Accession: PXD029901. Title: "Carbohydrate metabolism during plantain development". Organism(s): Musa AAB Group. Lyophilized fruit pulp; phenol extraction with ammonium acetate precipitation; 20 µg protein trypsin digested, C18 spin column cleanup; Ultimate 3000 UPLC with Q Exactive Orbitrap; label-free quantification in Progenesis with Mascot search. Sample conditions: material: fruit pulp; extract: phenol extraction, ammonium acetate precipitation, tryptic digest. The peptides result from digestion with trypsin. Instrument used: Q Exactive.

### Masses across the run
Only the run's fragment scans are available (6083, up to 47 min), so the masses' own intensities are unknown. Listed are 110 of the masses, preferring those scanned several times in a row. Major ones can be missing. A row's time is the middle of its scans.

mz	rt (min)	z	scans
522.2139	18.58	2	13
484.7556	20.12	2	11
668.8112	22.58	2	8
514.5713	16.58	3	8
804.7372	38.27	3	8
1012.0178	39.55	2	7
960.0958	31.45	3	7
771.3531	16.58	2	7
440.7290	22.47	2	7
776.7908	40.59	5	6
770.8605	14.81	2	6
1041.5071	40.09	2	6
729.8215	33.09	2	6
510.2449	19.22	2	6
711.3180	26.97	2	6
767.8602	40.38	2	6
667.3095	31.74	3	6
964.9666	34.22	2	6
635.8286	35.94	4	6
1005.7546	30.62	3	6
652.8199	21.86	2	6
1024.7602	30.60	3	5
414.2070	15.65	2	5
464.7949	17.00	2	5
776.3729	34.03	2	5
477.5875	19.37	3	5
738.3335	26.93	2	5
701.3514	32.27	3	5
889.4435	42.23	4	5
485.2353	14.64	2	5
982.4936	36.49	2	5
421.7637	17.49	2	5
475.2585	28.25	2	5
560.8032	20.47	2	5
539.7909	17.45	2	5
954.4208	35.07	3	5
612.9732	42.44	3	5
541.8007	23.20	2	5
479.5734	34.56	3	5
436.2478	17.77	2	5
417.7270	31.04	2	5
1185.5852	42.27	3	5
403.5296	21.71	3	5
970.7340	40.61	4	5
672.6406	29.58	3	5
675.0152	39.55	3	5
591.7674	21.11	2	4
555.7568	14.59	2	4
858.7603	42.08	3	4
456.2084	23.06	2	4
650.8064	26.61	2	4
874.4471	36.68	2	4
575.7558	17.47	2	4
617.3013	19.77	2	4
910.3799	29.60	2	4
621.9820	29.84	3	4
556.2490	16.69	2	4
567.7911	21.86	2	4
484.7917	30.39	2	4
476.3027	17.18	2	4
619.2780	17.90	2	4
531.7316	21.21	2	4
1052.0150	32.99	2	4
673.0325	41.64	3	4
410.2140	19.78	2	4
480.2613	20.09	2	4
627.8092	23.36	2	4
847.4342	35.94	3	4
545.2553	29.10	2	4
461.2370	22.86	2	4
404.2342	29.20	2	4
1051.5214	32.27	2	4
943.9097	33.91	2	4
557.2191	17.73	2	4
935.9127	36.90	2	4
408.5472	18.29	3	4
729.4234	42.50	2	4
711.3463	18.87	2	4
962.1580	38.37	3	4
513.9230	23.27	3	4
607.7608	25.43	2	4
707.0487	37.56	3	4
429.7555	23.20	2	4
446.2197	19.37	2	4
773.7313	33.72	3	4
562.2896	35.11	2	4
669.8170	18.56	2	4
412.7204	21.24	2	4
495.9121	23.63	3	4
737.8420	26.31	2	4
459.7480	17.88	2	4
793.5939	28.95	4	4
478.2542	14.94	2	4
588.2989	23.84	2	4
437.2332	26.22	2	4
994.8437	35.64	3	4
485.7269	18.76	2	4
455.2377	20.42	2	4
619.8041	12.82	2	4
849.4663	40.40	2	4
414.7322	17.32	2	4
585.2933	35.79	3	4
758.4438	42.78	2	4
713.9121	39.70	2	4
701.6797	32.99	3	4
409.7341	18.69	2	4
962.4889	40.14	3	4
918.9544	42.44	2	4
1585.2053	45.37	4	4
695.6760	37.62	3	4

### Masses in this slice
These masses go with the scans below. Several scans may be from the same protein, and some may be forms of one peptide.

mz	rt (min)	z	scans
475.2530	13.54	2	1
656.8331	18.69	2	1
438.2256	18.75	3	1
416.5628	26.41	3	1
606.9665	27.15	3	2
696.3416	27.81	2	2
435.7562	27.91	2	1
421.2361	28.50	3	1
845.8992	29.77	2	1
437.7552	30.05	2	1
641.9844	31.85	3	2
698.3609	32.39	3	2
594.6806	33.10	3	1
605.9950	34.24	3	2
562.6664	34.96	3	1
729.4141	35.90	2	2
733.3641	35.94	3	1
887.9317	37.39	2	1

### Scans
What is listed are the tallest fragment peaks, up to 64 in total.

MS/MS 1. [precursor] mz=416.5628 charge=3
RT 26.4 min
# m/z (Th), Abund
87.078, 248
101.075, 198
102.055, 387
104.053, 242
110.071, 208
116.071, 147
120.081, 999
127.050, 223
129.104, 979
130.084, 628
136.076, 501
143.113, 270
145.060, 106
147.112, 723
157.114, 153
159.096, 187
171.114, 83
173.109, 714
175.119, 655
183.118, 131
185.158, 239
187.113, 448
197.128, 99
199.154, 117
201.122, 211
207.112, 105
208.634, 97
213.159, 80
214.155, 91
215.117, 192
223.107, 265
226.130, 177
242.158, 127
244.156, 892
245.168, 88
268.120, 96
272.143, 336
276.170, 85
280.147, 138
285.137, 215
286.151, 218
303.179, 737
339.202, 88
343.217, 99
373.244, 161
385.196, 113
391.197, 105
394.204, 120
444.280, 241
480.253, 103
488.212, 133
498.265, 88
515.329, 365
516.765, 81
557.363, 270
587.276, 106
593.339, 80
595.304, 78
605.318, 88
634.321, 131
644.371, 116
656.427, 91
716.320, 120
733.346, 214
Best hit: FKDVNEVIQR (prob. 0.99)
Protein: (wild Malaysian banana) hypothetical protein (GSMUA_257380.1, A0A804J134, Musa acuminata)
Explained peaks: y1 (175.12) | y2 (303.18) | y3^2 (208.63) | y4 (515.33) | y5 (644.37) | b2 (276.17) | b3 (391.20) | b6 (733.35) | y2-NH3 (286.15) | b5-NH3 (587.28) | b6-NH3 (716.32) | imm. E (102.06) | imm. F (120.08)

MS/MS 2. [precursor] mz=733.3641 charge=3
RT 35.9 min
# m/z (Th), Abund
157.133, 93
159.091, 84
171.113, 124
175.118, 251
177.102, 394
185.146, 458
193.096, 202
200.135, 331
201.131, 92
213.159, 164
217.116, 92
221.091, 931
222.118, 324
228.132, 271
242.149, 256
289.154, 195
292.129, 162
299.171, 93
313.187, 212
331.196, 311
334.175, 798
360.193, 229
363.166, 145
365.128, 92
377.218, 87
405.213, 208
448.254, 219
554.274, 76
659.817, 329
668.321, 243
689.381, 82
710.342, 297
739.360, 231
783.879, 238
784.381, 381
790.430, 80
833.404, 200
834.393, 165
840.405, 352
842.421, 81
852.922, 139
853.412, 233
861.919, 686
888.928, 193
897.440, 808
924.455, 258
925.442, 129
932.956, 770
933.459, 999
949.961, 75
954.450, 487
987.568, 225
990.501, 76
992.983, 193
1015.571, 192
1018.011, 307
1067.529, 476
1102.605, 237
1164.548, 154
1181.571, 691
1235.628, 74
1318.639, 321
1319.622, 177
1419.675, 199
Best hit: YGLAAGVFTHNLNTANTFMR (prob. 0.99)
Protein: (wild Malaysian banana) hypothetical protein (GSMUA_257380.1, A0A804J134, Musa acuminata)
Explained peaks: y1 (175.12) | y4 (554.27) | y5 (668.32) | y6 (739.36) | y7 (840.41) | y8 (954.45) | y9 (1067.53) | y10 (1181.57) | y11 (1318.64) | y11^2 (659.82) | y12 (1419.68) | y12^2 (710.34) | y13^2 (783.88) | y14^2 (833.40) | y15^2 (861.92) | y16^2 (897.44) | y17^2 (932.96) | y19^2 (1018.01) | b2 (221.09) | b3 (334.18) | b4 (405.21) | y10-NH3 (1164.55) | y15-H2O^2 (852.92) | y15-NH3^2 (853.41) | y16-NH3^2 (888.93) | y17-NH3^2 (924.46) | a2 (193.10) | a4 (377.22) | int GL (171.11) | int NL (228.13) | int GLA (242.15) | int AAGV (299.17) | int GLAA (313.19) | int NTF (363.17) | y13^2+i (784.38) | y17^2+i (933.46)

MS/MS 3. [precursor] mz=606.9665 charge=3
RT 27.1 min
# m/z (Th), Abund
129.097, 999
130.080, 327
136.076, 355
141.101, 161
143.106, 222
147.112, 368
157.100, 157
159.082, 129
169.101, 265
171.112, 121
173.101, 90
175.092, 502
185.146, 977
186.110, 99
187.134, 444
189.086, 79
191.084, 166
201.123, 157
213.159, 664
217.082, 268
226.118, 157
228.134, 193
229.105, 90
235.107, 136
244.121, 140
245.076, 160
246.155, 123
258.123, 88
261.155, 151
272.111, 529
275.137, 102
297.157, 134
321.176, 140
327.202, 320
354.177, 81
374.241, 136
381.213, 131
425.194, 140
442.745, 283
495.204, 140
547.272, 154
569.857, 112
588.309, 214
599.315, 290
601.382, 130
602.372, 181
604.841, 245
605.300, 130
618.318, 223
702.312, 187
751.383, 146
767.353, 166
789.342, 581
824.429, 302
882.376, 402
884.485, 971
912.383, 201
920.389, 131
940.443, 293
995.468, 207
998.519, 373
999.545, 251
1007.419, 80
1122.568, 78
Best hit: KGVEQGPQIDEEQFSK (prob. 0.90)
Protein: (wild Malaysian banana) hypothetical protein (GSMUA_257380.1, A0A804J134, Musa acuminata)
Explained peaks: y1 (147.11) | y3 (381.21) | y6 (767.35) | y7 (882.38) | y8 (995.47) | b6 (599.32) | b8 (824.43)
Apparently also in the isolation window: VLNPNAEVLNK (2+, m/z 605.84): b2 (213.16) | y2 (261.16) | b3 (327.20) | y3 (374.24) | y8 (884.49) | y9 (998.52)

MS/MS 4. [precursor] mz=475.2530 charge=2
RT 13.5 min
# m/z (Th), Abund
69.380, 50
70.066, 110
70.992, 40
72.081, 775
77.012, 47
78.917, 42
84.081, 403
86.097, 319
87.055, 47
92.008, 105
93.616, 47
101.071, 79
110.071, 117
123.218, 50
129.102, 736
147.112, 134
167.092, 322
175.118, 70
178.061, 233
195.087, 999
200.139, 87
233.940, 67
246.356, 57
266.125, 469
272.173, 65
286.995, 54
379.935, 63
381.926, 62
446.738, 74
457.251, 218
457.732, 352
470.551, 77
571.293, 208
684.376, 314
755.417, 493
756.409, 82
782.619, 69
Best hit: GHALNPGQR (prob. 0.99)
Protein: NADH dehydrogenase [ubiquinone] 1 alpha subcomplex subunit 12 (GSMUA_348930.1, A0A804K716, Musa acuminata)
Explained peaks: y1 (175.12) | y4 (457.25) | y5 (571.29) | y6 (684.38) | y7 (755.42) | y8^2 (446.74) | b2 (195.09) | b3 (266.13) | a2 (167.09) | imm. P (70.07) | imm. L/I (86.10) | imm. N (87.06) | imm. Q (101.07) | imm. H (110.07)

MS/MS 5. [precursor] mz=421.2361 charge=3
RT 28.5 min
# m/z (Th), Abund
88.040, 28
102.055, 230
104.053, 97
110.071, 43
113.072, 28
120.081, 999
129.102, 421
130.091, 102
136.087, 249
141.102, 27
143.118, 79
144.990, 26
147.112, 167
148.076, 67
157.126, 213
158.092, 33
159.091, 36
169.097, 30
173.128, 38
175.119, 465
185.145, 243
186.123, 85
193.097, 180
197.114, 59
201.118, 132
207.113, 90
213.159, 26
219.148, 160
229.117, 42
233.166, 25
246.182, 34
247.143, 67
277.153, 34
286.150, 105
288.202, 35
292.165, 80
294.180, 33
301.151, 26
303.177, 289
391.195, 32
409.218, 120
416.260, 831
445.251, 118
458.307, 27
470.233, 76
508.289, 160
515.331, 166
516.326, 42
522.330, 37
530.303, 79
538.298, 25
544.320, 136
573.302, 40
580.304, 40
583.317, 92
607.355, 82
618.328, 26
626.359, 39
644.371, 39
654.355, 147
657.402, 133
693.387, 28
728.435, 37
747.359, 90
Best hit: FKDLNEVIQR (prob. 0.99)
Protein: a variant or close relative of (wild Malaysian banana) hypothetical protein (GSMUA_257380.1, A0A804J134, Musa acuminata)
Explained peaks: y1 (175.12) | y2 (303.18) | y3 (416.26) | y4 (515.33) | y5 (644.37) | b3 (391.20) | b5 (618.33) | b6 (747.36) | y1-NH3 (158.09) | y2-NH3 (286.15) | y5-H2O (626.36) | b5-NH3^2 (301.15) | int VI (213.16) | int DL (229.12) | imm. D (88.04) | imm. E (102.06) | imm. F (120.08)

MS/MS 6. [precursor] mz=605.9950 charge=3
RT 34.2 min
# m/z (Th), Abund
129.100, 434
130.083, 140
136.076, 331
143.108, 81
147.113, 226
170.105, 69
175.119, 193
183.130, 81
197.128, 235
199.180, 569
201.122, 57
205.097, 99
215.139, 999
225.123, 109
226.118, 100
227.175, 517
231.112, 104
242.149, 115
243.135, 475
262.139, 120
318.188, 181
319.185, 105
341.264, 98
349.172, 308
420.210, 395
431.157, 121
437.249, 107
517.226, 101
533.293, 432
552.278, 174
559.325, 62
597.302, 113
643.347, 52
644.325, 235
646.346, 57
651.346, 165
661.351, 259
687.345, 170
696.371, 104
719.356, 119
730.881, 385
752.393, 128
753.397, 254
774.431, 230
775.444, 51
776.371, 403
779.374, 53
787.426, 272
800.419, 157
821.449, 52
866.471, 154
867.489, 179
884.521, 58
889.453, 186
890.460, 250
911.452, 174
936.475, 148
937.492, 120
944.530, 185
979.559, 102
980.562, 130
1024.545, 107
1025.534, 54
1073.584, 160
Best hit: ELVSGEKEGLLQLASDK (prob. 0.75)
Explained peaks: y1 (147.11) | y2 (262.14) | y3 (349.17) | y4 (420.21) | y5 (533.29) | y6 (661.35) | y7 (774.43) | y9 (944.53) | y10 (1073.58) | y15^2 (787.43) | b2 (243.14) | y6-H2O (643.35) | y6-NH3 (644.33) | b2-H2O (225.12) | b9-H2O (911.45) | a2 (215.14)

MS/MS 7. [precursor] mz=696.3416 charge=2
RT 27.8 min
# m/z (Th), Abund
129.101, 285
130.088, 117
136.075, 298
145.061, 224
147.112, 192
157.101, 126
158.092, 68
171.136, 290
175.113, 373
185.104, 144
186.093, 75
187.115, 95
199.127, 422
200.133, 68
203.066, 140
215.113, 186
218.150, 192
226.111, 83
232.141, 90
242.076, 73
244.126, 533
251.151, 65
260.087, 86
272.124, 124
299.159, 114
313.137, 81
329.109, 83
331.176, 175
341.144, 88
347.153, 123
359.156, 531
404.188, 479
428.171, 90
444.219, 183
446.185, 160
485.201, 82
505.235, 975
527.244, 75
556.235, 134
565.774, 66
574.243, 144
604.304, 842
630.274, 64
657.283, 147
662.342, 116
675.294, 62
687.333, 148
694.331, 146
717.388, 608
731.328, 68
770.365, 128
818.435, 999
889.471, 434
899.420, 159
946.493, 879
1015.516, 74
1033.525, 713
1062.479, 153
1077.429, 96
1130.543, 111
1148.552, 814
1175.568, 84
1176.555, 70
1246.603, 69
Best hit: SGVDSGATLVTGGDR (prob. 0.99)
Protein: (wild Malaysian banana) hypothetical protein (GSMUA_257380.1, A0A804J134, Musa acuminata)
Explained peaks: y4 (404.19) | y5 (505.24) | y6 (604.30) | y7 (717.39) | y8 (818.44) | y9 (889.47) | y10 (946.49) | y11 (1033.53) | y12 (1148.55) | b2 (145.06) | b3 (244.13) | b4 (359.16) | b5 (446.19) | b7 (574.24) | b8 (675.29) | y1-NH3 (158.09) | y11-H2O (1015.52) | y12-H2O (1130.54) | y12-H2O^2 (565.77) | b4-H2O (341.14) | b6-H2O (485.20) | b7-H2O (556.24) | b8-H2O (657.28) | b9-H2O (770.37) | precursor-H2O^2 (687.33) | int DS (203.07) | int DSG-H2O (242.08) | int DSG (260.09) | int GVD (272.12)

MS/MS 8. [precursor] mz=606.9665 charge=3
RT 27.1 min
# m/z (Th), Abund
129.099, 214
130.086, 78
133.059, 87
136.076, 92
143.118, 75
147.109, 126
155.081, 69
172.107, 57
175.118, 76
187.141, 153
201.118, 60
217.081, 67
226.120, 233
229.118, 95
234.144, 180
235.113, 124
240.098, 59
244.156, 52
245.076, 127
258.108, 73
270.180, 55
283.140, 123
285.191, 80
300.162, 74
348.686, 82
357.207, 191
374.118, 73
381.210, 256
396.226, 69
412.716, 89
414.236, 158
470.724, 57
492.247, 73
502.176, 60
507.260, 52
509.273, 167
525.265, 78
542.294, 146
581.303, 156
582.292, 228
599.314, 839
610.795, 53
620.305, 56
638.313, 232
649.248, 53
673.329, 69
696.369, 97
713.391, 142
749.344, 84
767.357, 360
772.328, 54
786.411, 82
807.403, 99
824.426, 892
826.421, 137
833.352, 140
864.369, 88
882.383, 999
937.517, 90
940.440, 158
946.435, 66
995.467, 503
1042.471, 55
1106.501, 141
The same precursor as scan 3 and at about the same time. Recurring here: that scan's b6, b8, y3, y6, y7 and y8.
Best hit: KGVEQGPQIDEEQFSK (prob. 0.99)
Protein: (wild Malaysian banana) hypothetical protein (GSMUA_257380.1, A0A804J134, Musa acuminata)
Explained peaks: y2 (234.14) | y3 (381.21) | y4 (509.27) | y5 (638.31) | y6 (767.36) | y7 (882.38) | y8 (995.47) | y10^2 (610.80) | b3 (285.19) | b4 (414.24) | b5 (542.29) | b6 (599.31) | b6^2 (300.16) | b7 (696.37) | b7^2 (348.69) | b8 (824.43) | b8^2 (412.72) | b9 (937.52) | y1-NH3 (130.09) | y4-NH3 (492.25) | y5-H2O (620.31) | y6-H2O (749.34) | y7-H2O (864.37) | y9-NH3 (1106.50) | b4-H2O (396.23) | b5-NH3 (525.27) | b6-H2O (581.30) | b6-NH3 (582.29) | b8-NH3 (807.40) | int GP (155.08) | int DE-CO (217.08) | int PQ (226.12) | int VE (229.12) | int EQ-H2O (240.10) | int DE (245.08) | int EQ (258.11) | int QGP (283.14) | int DEE (374.12) | int DEEQ (502.18)

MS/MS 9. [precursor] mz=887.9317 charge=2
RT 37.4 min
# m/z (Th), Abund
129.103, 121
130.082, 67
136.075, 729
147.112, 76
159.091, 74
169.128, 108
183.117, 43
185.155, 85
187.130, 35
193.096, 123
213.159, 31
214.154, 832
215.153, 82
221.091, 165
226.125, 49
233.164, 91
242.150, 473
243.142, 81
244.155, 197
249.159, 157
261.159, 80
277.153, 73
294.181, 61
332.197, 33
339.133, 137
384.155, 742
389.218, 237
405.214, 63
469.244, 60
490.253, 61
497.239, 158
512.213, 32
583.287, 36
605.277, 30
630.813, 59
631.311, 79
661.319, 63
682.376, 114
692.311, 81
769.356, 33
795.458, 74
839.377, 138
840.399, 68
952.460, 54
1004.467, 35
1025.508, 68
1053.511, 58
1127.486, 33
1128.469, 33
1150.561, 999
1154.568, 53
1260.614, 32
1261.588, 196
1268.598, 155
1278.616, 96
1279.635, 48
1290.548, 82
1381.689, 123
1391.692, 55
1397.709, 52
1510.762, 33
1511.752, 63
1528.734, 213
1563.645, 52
Best hit: GYYIQPTIFSDVEDK (prob. 0.99)
Protein: a variant or close relative of (wild Malaysian banana) hypothetical protein (GSMUA_257380.1, A0A804J134, Musa acuminata)
Explained peaks: y1 (147.11) | y4 (490.25) | y5 (605.28) | y6 (692.31) | y7 (839.38) | y8 (952.46) | y9 (1053.51) | y10 (1150.56) | y11 (1278.62) | y12 (1391.69) | b2 (221.09) | b3 (384.16) | b4 (497.24) | y1-H2O (129.10) | y11-H2O (1260.61) | y11-NH3 (1261.59) | y11-H2O^2 (630.81) | a2 (193.10) | a4 (469.24) | int IQ-CO (214.15) | int IF-CO (233.16) | int IQ (242.15) | int YI-CO (249.16) | int IF (261.16) | int YI (277.15) | int YIQ (405.21) | int PTIFSD (661.32) | imm. Y (136.08) | y11-H2O^2+i (631.31)

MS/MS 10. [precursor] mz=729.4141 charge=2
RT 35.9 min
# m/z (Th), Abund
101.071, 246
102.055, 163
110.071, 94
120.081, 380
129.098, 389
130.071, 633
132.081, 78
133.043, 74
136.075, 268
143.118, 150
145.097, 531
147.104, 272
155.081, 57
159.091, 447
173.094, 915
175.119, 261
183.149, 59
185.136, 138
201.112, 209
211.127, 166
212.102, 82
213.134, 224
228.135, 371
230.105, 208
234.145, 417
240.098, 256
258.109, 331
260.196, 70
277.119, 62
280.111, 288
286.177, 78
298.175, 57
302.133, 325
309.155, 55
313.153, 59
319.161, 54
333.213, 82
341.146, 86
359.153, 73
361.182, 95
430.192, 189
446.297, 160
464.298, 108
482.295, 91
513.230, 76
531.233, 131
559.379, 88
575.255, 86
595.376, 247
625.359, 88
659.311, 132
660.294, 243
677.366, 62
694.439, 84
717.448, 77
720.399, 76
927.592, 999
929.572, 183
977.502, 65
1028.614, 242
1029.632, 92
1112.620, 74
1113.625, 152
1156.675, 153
Best hit: TAEQTPLSALLVSK (prob. 0.99)
Protein: (wild Malaysian banana) hypothetical protein (GSMUA_257380.1, A0A804J134, Musa acuminata)
Explained peaks: y2 (234.15) | y3 (333.21) | y4 (446.30) | y5 (559.38) | y7 (717.45) | y9 (927.59) | y9^2 (464.30) | y11 (1156.68) | b2 (173.09) | b3 (302.13) | b4 (430.19) | b5 (531.23) | b2-H2O (155.08) | b5-H2O (513.23) | a2 (145.10) | precursor-H2O^2 (720.40) | int PLS (298.18) | int EQT-H2O (341.15) | int EQT (359.15) | int PLSAL (482.30) | int PLSALL (595.38) | imm. Q (101.07) | imm. E (102.06)

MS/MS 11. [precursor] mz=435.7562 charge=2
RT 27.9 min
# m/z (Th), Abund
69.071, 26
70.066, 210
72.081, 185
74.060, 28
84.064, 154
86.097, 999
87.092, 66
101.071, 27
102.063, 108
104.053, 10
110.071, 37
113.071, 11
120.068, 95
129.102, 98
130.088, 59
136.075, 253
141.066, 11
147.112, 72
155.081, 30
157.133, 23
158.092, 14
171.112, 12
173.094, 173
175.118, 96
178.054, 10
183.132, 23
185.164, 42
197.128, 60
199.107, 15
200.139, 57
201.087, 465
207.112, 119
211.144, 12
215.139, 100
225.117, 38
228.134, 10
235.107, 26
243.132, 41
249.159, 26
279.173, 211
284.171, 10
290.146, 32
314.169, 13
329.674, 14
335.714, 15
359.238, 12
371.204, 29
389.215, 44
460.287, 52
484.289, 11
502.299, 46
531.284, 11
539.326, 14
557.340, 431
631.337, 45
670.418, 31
Best hit: AEIPTLAR (prob. 0.98)
Protein: (wild Malaysian banana) hypothetical protein (GSMUA_257380.1, A0A804J134, Musa acuminata)
Explained peaks: y1 (175.12) | y3 (359.24) | y4 (460.29) | y5 (557.34) | y5^2 (279.17) | y6 (670.42) | y6^2 (335.71) | b2 (201.09) | b3 (314.17) | y1-NH3 (158.09) | y5-H2O (539.33) | a2 (173.09) | int PT-CO (171.11) | int TL-H2O (197.13) | int PT (199.11) | int IP (211.14) | int TL (215.14) | int EI (243.13) | imm. P (70.07) | imm. T (74.06) | imm. L/I (86.10)

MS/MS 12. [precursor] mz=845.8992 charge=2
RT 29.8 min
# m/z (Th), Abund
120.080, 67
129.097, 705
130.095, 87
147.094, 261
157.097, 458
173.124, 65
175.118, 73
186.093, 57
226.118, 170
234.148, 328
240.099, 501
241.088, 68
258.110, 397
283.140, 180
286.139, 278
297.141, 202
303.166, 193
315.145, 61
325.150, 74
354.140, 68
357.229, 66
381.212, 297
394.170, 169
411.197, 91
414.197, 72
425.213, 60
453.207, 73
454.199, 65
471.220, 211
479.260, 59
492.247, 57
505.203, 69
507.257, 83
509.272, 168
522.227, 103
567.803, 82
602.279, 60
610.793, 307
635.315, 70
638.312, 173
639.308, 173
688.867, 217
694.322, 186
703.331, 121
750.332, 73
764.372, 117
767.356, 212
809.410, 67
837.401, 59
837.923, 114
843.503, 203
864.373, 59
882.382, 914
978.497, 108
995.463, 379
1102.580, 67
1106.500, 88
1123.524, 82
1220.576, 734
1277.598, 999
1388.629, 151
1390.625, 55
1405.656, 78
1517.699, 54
Against scan 3, this peptide measures about 128.09 Da lighter. Recurring here: that scan's y3, y6, y7 and y8. Moved by the same mass: that scan's b6 to 471.22 (b5 here).
Best hit: GVEQGPQIDEEQFSK (prob. 0.99)
Protein: (wild Malaysian banana) hypothetical protein (GSMUA_257380.1, A0A804J134, Musa acuminata)
Explained peaks: y2 (234.15) | y3 (381.21) | y4 (509.27) | y5 (638.31) | y6 (767.36) | y7 (882.38) | y8 (995.46) | y9 (1123.52) | y10 (1220.58) | y10^2 (610.79) | y11 (1277.60) | y11^2 (639.31) | y12 (1405.66) | y12^2 (703.33) | b2 (157.10) | b3 (286.14) | b4 (414.20) | b5 (471.22) | b8 (809.41) | y4-NH3 (492.25) | y6-NH3 (750.33) | y7-H2O (864.37) | y9-NH3 (1106.50) | y10-NH3^2 (602.28) | y12-NH3 (1388.63) | y12-H2O^2 (694.32) | b5-H2O (453.21) | int PQ (226.12) | int QGP (283.14) | int QGPQ (411.20) | imm. F (120.08)

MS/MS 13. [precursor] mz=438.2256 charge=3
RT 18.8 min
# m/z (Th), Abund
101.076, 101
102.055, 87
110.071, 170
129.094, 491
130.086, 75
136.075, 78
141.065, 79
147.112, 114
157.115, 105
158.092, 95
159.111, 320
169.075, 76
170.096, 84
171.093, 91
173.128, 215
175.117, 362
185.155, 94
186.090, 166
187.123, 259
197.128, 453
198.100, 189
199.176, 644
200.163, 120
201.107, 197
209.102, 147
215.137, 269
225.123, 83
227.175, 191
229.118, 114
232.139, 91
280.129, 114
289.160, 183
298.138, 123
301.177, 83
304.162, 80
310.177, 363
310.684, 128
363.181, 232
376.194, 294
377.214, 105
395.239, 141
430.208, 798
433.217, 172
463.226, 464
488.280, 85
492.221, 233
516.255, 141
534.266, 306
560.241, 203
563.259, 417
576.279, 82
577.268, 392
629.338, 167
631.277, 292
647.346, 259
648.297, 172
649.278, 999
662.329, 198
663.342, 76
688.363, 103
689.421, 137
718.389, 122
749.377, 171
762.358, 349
Best hit: EIAHTIANSSNR (prob. 0.99)
Protein: Prohibitin (GSMUA_11300.1, A0A804L7I6, Musa acuminata)
Explained peaks: y1 (175.12) | y2 (289.16) | y3 (376.19) | y4 (463.23) | y5 (577.27) | y6 (648.30) | y1-NH3 (158.09) | y5-NH3 (560.24) | y5-H2O^2 (280.13) | y6-NH3 (631.28) | b2-H2O (225.12) | b4-H2O (433.22) | b5-H2O (534.27) | b6-H2O (647.35) | b7-H2O (718.39) | a1 (102.06) | a2 (215.14) | imm. H (110.07)

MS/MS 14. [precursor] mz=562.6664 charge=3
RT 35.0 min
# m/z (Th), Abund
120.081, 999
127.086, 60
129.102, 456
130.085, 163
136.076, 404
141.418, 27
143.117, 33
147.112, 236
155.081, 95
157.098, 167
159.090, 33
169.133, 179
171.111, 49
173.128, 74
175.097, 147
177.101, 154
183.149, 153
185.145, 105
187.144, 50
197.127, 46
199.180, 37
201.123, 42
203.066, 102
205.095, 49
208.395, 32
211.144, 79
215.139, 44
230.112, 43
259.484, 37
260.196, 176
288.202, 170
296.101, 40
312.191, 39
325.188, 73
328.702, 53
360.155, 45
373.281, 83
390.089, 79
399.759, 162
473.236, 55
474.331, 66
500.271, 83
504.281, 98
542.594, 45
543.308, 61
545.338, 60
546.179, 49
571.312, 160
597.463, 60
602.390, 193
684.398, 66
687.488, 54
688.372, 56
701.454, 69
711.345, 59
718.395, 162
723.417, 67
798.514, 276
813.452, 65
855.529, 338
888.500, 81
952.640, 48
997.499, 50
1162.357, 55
Best hit: IAKEEIFGPVQTILK (prob. 0.99)
Protein: (wild Malaysian banana) hypothetical protein (GSMUA_257380.1, A0A804J134, Musa acuminata)
Explained peaks: y1 (147.11) | y2 (260.20) | y3 (373.28) | y3^2 (187.14) | y4 (474.33) | y5 (602.39) | y6 (701.45) | y7 (798.51) | y7^2 (399.76) | y8 (855.53) | b5 (571.31) | b6 (684.40) | b8 (888.50) | y1-H2O (129.10) | y1-NH3 (130.09) | b7-H2O (813.45) | int GP-CO (127.09) | int GP (155.08) | int PV-CO (169.13) | int PV (197.13) | int TI (215.14) | int QT (230.11) | int PVQ (325.19) | int KEEI (500.27) | imm. F (120.08)

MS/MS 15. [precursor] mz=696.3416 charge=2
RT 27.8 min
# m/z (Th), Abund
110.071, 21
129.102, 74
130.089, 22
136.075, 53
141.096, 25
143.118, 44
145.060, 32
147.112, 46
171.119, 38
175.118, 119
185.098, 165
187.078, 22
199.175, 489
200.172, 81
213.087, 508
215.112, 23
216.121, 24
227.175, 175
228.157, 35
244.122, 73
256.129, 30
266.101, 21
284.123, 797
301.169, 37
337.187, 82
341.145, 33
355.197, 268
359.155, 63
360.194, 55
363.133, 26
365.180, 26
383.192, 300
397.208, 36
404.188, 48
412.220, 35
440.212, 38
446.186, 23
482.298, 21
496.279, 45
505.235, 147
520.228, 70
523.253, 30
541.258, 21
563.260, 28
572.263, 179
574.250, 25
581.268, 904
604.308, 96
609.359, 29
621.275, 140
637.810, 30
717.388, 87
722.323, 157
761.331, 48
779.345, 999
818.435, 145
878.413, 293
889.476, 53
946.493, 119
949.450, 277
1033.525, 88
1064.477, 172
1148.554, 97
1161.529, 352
The same precursor as scan 7 and at about the same time. The peaks in common include that scan's y5, y6, y7, y8, y9, y10, y11 and y12.
Best hit: SGVDSGATLVTGGDR (prob. 0.90)
Protein: (wild Malaysian banana) hypothetical protein (GSMUA_257380.1, A0A804J134, Musa acuminata)
Explained peaks: y1 (175.12) | y4 (404.19) | y5 (505.24) | y6 (604.31) | y7 (717.39) | y8 (818.44) | y9 (889.48) | y10 (946.49) | y11 (1033.53) | y12 (1148.55) | b2 (145.06) | b4 (359.16) | b5 (446.19) | b7 (574.25) | b4-H2O (341.15)

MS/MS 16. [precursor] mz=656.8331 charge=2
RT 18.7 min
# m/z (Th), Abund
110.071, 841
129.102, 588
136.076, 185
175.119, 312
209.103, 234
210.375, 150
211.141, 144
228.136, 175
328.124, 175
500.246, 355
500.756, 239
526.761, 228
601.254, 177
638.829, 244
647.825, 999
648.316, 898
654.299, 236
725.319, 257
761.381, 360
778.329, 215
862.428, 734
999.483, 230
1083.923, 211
Best hit: EIAHTIANSSNR (prob. 0.90)
Protein: Prohibitin (GSMUA_11300.1, A0A804L7I6, Musa acuminata)
Explained peaks: y1 (175.12) | y7 (761.38) | y8 (862.43) | y9 (999.48) | y9^2 (500.25) | y10-H2O^2 (526.76) | precursor-H2O^2 (647.83) | precursor-NH3^2 (648.32) | imm. H (110.07)

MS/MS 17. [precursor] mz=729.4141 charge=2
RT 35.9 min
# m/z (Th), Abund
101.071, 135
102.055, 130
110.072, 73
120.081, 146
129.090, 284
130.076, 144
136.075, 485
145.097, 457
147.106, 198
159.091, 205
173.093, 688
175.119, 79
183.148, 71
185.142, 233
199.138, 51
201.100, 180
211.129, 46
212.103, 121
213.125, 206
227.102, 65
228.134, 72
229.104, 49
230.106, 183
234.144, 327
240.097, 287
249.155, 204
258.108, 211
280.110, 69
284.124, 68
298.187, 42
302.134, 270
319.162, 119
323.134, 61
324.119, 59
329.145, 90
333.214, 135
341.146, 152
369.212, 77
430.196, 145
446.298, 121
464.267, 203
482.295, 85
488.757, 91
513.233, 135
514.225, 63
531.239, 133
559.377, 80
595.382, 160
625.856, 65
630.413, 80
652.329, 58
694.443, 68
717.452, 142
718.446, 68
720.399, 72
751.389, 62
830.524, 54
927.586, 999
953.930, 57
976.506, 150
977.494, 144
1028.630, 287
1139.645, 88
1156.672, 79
Same precursor as scan 10 and at about the same time. Recurring here: scan 10's b5, y2, y3, y4, y5, y7, y9 and y11.
Best hit: TAEQTPLSALLVSK (prob. 0.99)
Protein: (wild Malaysian banana) hypothetical protein (GSMUA_257380.1, A0A804J134, Musa acuminata)
Explained peaks: y2 (234.14) | y3 (333.21) | y4 (446.30) | y5 (559.38) | y6 (630.41) | y7 (717.45) | y8 (830.52) | y9 (927.59) | y10 (1028.63) | y11 (1156.67) | b2 (173.09) | b3 (302.13) | b4 (430.20) | b5 (531.24) | y11-NH3 (1139.65) | b3-H2O (284.12) | b5-H2O (513.23) | a2 (145.10) | precursor-H2O^2 (720.40) | int EQ-H2O (240.10) | int EQ (258.11) | int AEQ (329.15) | int PLSA (369.21) | int PLSAL (482.30) | int PLSALL (595.38) | imm. Q (101.07) | imm. E (102.06)

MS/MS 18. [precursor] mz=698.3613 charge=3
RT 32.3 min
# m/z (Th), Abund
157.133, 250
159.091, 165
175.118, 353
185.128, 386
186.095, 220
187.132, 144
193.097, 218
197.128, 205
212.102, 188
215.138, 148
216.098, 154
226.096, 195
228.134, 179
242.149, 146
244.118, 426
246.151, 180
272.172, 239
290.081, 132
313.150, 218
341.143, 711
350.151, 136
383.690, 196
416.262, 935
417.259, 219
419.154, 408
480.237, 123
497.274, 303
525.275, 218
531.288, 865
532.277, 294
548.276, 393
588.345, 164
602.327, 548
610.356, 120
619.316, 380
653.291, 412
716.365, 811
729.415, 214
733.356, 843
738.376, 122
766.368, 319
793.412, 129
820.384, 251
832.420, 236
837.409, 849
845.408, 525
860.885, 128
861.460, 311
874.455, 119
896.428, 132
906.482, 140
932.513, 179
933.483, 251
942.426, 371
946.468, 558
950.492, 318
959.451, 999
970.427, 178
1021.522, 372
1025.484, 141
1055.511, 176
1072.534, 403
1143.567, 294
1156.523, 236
Best hit: not identified

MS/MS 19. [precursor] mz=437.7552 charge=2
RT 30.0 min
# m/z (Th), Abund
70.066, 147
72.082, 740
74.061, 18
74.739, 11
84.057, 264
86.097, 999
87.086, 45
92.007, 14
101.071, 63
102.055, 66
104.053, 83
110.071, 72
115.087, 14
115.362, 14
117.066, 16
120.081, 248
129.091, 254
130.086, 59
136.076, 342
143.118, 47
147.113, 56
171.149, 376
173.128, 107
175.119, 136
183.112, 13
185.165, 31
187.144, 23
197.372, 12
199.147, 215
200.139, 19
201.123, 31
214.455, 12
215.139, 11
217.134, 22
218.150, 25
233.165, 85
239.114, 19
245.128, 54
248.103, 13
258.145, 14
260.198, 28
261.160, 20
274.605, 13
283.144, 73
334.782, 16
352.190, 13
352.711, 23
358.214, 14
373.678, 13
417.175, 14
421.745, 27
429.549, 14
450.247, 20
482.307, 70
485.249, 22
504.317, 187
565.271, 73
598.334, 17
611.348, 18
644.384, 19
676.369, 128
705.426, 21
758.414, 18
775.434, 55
Best hit: VVGDPFIK (prob. 0.95)
Protein: a variant or close relative of (wild Malaysian banana) hypothetical protein (GSMUA_257380.1, A0A804J134, Musa acuminata)
Explained peaks: y1 (147.11) | y2 (260.20) | y4 (504.32) | y6 (676.37) | y7 (775.43) | b2 (199.15) | y1-NH3 (130.09) | y7-NH3 (758.41) | a2 (171.15) | int PF-CO (217.13) | int FI-CO (233.17) | int PF (245.13) | int FI (261.16) | int PFI (358.21) | int GDPF (417.18) | imm. P (70.07) | imm. V (72.08) | imm. L/I (86.10) | imm. F (120.08)

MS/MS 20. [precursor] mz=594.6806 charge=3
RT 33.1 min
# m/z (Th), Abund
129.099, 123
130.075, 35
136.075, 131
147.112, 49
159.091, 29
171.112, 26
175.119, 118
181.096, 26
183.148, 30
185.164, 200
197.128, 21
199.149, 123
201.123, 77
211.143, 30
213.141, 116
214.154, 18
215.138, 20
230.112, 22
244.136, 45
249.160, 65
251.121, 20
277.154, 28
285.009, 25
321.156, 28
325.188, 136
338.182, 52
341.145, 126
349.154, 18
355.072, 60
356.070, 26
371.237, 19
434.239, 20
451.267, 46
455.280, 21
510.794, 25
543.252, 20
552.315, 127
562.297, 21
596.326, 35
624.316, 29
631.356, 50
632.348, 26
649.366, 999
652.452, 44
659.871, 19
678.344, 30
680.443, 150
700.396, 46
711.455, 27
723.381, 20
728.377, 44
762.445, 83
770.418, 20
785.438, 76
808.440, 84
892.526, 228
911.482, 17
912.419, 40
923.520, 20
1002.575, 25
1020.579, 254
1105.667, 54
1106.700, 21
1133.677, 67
Best hit: VLTRPLPDQLPTIYR (prob. 0.50); VLTRPIPDQLPTIYR (prob. 0.50)
Protein: Prohibitin (GSMUA_11300.1, A0A804L7I6, Musa acuminata)
Explained peaks, taking the likeliest candidate: y1 (175.12) | y2 (338.18) | y3 (451.27) | y4 (552.32) | y5 (649.37) | y5^2 (325.19) | y6 (762.45) | y13^2 (785.44) | b6 (680.44) | b8 (892.53) | b9 (1020.58) | b9^2 (510.79) | b10 (1133.68) | y2-NH3 (321.16) | y3-NH3 (434.24) | y5-H2O (631.36) | y5-NH3 (632.35) | b9-H2O (1002.58) | a2 (185.16) | a6 (652.45) | a10 (1105.67) | int PL-CO (183.15) | int LT-H2O (197.13) | int PL (211.14) | int LT (215.14) | int IY-CO (249.16) | int IY (277.15) | int PDQ (341.15) | int LTR (371.24) | imm. Y (136.08)

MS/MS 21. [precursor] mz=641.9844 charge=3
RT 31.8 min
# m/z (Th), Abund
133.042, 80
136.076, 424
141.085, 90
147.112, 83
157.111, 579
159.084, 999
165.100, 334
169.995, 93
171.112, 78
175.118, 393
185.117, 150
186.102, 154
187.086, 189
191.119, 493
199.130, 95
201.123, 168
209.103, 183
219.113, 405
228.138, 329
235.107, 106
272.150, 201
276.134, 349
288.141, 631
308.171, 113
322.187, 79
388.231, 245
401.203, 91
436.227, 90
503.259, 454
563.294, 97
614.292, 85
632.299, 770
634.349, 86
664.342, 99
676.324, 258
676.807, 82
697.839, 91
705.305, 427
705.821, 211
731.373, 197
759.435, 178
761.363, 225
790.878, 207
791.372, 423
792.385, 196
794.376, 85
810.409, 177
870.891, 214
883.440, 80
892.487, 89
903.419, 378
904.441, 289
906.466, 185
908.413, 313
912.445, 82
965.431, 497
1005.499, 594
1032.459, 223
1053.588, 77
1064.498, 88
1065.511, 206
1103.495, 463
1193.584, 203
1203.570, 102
Best hit: TGELIAHVAEGDVEDVNR (prob. 0.99)
Protein: (wild Malaysian banana) hypothetical protein (GSMUA_257380.1, A0A804J134, Musa acuminata)
Explained peaks: y1 (175.12) | y3 (388.23) | y4 (503.26) | y5 (632.30) | y6 (731.37) | y8 (903.42) | y9 (1032.46) | y10 (1103.50) | y16^2 (883.44) | b4 (401.20) | b9 (892.49) | b12 (1193.58) | y3-NH3^2 (186.10) | y5-H2O (614.29) | y15-NH3^2 (810.41) | int AHV (308.17) | int IAH (322.19)
Apparently also in the isolation window: AFVGDEEVFNR (2+, m/z 641.81): b2 (219.11) | y5 (664.34) | y7 (908.41) | y8 (965.43) | y9 (1064.50)

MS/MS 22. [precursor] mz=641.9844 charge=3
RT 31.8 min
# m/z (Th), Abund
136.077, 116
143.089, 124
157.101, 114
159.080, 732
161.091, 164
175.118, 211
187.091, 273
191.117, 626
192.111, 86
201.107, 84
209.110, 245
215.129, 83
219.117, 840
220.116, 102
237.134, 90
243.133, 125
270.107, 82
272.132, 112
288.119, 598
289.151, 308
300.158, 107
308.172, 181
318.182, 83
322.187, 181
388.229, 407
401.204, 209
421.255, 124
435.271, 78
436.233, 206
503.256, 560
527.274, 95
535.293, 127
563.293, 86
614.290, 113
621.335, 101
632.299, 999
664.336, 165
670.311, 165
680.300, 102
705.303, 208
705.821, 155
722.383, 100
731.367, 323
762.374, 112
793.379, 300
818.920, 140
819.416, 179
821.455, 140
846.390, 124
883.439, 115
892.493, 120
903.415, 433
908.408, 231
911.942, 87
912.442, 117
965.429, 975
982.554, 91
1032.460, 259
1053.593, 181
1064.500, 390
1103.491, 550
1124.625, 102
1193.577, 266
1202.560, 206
Same precursor as scan 21 and at about the same time. Recurring here: that scan's y3, y4, y5, y6, y8, y9, y10 and y16^2.
Best hit: TGELIAHVAEGDVEDVNR (prob. 0.99)
Protein: (wild Malaysian banana) hypothetical protein (GSMUA_257380.1, A0A804J134, Musa acuminata)
Explained peaks: y1 (175.12) | y3 (388.23) | y4 (503.26) | y5 (632.30) | y6 (731.37) | y7 (846.39) | y8 (903.42) | y9 (1032.46) | y10 (1103.49) | y11 (1202.56) | y12^2 (670.31) | y14^2 (762.37) | y15^2 (818.92) | y16^2 (883.44) | y17^2 (911.94) | b3 (288.12) | b4 (401.20) | b7 (722.38) | b8 (821.46) | b9 (892.49) | b12 (1193.58) | y2-NH3 (272.13) | y5-H2O (614.29) | b3-H2O (270.11) | int HV (237.13) | int EL (243.13) | int AHV (308.17) | int IAH (322.19) | int IAHV (421.26) | int LIAH (435.27) | y15^2+i (819.42) | y17^2+i (912.44)
Apparently also in the isolation window: AFVGDEEVFNR (2+, m/z 641.81): b3 (318.18) | y3 (436.23) | y5 (664.34) | y6 (793.38) | y7 (908.41) | y8 (965.43) | y9 (1064.50)

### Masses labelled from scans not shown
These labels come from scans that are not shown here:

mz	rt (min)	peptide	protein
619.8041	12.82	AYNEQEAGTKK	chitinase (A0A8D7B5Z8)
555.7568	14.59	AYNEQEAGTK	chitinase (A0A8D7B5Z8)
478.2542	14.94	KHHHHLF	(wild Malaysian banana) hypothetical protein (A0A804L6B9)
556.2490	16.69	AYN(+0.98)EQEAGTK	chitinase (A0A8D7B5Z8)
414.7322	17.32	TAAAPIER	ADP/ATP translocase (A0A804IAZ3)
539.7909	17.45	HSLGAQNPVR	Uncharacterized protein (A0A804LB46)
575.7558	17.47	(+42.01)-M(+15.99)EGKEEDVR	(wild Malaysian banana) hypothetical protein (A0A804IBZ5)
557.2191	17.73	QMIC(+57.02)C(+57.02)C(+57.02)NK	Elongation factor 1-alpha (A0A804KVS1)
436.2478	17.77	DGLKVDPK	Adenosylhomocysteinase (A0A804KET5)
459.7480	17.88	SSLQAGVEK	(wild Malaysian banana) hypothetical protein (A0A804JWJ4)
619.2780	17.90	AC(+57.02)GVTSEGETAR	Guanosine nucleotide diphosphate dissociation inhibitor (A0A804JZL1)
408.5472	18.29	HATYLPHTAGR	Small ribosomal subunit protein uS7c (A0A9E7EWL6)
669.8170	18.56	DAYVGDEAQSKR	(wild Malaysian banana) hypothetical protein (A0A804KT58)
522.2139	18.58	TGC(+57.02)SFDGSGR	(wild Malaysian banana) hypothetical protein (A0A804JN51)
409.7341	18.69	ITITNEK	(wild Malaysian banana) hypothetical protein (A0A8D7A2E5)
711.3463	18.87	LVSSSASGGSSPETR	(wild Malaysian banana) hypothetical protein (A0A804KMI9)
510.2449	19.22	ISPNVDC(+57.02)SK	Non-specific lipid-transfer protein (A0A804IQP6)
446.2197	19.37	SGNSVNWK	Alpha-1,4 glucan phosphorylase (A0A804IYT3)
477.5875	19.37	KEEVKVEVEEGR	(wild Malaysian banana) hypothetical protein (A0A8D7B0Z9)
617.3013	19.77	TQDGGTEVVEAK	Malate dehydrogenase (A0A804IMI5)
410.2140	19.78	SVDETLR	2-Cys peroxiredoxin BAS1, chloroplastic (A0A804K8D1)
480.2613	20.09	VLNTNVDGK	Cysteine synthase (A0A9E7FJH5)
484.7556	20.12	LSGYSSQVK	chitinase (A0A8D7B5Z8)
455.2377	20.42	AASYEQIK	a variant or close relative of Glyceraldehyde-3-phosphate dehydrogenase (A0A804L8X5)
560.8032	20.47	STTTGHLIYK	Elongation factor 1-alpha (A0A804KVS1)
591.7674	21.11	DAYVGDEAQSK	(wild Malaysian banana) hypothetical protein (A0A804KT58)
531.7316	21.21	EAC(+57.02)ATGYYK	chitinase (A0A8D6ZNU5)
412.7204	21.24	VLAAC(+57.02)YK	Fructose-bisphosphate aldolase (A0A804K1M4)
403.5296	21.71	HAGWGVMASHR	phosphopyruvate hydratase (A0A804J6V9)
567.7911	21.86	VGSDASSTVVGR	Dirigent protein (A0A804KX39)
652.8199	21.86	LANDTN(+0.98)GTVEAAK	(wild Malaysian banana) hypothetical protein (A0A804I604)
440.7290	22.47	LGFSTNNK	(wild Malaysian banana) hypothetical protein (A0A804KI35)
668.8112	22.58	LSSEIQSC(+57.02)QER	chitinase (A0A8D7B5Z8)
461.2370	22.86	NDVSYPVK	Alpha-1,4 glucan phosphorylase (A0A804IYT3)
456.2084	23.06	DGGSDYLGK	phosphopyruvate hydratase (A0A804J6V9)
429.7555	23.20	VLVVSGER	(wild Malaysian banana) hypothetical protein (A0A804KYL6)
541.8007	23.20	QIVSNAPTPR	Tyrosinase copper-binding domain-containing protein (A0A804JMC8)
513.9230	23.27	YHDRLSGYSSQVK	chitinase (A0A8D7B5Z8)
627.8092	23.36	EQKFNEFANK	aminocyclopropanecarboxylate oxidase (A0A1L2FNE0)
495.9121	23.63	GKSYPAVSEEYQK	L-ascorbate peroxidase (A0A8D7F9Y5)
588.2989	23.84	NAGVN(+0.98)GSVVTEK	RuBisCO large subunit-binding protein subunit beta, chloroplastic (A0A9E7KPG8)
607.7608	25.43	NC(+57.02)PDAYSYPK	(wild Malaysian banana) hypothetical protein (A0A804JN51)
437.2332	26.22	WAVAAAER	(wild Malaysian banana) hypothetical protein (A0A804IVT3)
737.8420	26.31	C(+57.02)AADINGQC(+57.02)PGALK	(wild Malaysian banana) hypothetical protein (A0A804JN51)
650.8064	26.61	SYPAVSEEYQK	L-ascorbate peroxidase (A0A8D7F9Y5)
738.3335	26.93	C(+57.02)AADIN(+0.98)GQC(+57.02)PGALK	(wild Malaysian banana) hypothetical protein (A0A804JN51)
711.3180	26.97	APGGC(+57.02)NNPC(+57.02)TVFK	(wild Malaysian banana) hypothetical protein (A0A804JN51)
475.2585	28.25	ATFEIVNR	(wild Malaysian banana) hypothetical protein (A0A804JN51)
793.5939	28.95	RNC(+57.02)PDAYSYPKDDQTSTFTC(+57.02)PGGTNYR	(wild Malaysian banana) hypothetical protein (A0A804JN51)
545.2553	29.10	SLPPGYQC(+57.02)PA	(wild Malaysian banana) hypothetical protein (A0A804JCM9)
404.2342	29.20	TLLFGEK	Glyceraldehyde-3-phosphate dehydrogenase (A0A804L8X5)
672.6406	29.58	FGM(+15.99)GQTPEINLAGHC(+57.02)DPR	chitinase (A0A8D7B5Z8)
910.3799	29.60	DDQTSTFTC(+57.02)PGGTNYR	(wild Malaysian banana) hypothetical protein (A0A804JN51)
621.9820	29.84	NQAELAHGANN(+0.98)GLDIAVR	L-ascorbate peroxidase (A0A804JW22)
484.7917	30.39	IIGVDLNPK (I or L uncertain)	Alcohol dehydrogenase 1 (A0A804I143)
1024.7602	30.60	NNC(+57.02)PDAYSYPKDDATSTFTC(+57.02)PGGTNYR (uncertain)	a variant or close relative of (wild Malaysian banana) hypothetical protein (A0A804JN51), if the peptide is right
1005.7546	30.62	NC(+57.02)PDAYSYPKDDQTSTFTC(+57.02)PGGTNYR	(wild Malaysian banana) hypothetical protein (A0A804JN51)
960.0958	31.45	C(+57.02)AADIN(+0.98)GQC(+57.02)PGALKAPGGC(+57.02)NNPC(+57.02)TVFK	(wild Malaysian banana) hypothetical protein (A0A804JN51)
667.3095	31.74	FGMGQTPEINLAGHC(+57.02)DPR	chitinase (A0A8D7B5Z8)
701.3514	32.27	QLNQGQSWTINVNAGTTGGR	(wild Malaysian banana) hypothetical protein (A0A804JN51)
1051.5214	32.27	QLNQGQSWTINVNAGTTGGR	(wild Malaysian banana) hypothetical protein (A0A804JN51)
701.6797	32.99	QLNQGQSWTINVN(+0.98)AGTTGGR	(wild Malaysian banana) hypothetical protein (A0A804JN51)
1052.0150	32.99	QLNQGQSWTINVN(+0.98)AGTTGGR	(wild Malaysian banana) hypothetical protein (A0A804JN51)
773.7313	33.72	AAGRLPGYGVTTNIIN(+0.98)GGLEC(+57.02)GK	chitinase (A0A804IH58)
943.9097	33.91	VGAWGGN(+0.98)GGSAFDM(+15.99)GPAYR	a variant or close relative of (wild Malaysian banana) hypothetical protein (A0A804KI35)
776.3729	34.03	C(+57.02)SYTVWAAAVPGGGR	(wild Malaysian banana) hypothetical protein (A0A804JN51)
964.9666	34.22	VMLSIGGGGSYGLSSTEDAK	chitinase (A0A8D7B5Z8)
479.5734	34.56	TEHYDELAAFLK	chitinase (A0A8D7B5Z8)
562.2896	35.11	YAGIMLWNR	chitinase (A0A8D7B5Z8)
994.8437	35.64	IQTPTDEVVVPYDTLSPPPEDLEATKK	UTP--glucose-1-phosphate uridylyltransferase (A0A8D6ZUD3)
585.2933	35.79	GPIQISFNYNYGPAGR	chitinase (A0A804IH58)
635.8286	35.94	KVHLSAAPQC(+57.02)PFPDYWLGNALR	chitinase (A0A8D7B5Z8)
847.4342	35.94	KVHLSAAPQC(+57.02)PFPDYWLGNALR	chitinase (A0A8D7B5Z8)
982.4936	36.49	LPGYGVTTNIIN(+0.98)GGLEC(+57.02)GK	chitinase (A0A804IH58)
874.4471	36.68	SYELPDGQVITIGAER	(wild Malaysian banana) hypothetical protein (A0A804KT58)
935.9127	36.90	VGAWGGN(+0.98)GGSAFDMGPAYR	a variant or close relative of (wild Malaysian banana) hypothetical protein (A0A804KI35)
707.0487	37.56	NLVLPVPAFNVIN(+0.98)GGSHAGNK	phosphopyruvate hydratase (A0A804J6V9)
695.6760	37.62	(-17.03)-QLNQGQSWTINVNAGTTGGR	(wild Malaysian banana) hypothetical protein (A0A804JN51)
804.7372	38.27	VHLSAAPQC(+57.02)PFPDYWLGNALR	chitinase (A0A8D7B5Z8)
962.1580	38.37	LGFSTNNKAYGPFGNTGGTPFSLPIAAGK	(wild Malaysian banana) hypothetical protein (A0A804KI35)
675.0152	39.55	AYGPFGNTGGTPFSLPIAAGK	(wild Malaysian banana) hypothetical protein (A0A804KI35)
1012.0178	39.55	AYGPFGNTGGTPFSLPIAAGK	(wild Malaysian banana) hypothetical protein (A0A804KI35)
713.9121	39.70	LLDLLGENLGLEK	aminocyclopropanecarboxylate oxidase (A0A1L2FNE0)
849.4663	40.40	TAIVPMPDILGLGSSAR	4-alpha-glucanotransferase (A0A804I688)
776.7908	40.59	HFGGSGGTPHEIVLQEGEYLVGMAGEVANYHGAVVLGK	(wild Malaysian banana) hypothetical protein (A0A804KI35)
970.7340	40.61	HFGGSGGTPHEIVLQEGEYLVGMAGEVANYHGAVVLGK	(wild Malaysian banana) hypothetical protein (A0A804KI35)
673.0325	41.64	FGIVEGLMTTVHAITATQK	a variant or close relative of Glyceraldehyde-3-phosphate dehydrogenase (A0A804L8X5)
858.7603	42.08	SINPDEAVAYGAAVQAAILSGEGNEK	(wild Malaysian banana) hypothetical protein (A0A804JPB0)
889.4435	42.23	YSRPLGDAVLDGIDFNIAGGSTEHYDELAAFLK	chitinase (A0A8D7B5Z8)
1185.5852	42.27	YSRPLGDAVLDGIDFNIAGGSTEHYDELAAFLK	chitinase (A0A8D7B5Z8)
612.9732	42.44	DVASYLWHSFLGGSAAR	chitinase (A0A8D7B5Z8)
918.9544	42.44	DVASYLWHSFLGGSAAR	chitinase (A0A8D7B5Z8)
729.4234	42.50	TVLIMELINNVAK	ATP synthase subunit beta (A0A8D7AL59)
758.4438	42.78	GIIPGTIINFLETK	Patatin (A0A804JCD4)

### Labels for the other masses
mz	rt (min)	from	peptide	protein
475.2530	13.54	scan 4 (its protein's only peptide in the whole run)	GHALNPGQR	NADH dehydrogenase [ubiquinone] 1 alpha subcomplex subunit 12 (A0A804K716) (rests on one peptide)
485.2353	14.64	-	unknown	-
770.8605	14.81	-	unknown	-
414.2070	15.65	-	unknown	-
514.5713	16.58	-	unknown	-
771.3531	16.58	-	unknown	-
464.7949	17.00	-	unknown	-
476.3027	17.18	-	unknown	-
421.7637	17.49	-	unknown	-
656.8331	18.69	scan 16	EIAHTIANSSNR	Prohibitin (A0A804L7I6)
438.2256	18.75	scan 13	EIAHTIANSSNR	Prohibitin (A0A804L7I6)
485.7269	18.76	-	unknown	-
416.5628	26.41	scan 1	FKDVNEVIQR	(wild Malaysian banana) hypothetical protein (A0A804J134)
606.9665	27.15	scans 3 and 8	KGVEQGPQIDEEQFSK	(wild Malaysian banana) hypothetical protein (A0A804J134)
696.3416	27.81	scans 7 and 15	SGVDSGATLVTGGDR	(wild Malaysian banana) hypothetical protein (A0A804J134)
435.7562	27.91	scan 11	AEIPTLAR	(wild Malaysian banana) hypothetical protein (A0A804J134)
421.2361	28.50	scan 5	FKDLNEVIQR	a variant or close relative of (wild Malaysian banana) hypothetical protein (A0A804J134)
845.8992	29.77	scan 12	GVEQGPQIDEEQFSK	(wild Malaysian banana) hypothetical protein (A0A804J134)
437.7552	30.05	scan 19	VVGDPFIK	a variant or close relative of (wild Malaysian banana) hypothetical protein (A0A804J134)
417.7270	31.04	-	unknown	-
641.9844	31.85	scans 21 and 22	TGELIAHVAEGDVEDVNR	(wild Malaysian banana) hypothetical protein (A0A804J134)
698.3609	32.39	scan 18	unknown	-
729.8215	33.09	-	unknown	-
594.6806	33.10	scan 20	VLTRPLPDQLPTIYR (I or L uncertain)	Prohibitin (A0A804L7I6)
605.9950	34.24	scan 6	ELVSGEKEGLLQLASDK (uncertain)	-
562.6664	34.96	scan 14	IAKEEIFGPVQTILK	(wild Malaysian banana) hypothetical protein (A0A804J134)
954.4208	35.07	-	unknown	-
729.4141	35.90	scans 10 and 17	TAEQTPLSALLVSK	(wild Malaysian banana) hypothetical protein (A0A804J134)
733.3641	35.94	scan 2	YGLAAGVFTHNLNTANTFMR	(wild Malaysian banana) hypothetical protein (A0A804J134)
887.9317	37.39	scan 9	GYYIQPTIFSDVEDK	a variant or close relative of (wild Malaysian banana) hypothetical protein (A0A804J134)
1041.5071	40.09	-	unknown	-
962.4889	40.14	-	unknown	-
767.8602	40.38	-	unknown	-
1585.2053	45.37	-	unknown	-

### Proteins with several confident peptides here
- Scans 1, 2, 3, 5, 7, 8, 9, 10, 11, 12, 14, 15, 17, 19, 21 and 22: 12 peptides of (wild Malaysian banana) hypothetical protein (GSMUA_257380.1, A0A804J134, Musa acuminata) or of its close relatives.
- Scans 13, 16 and 20: 2 peptides of Prohibitin (GSMUA_11300.1, A0A804L7I6, Musa acuminata). These scans cover residues 105-119 and 256-267 of its 292 residues.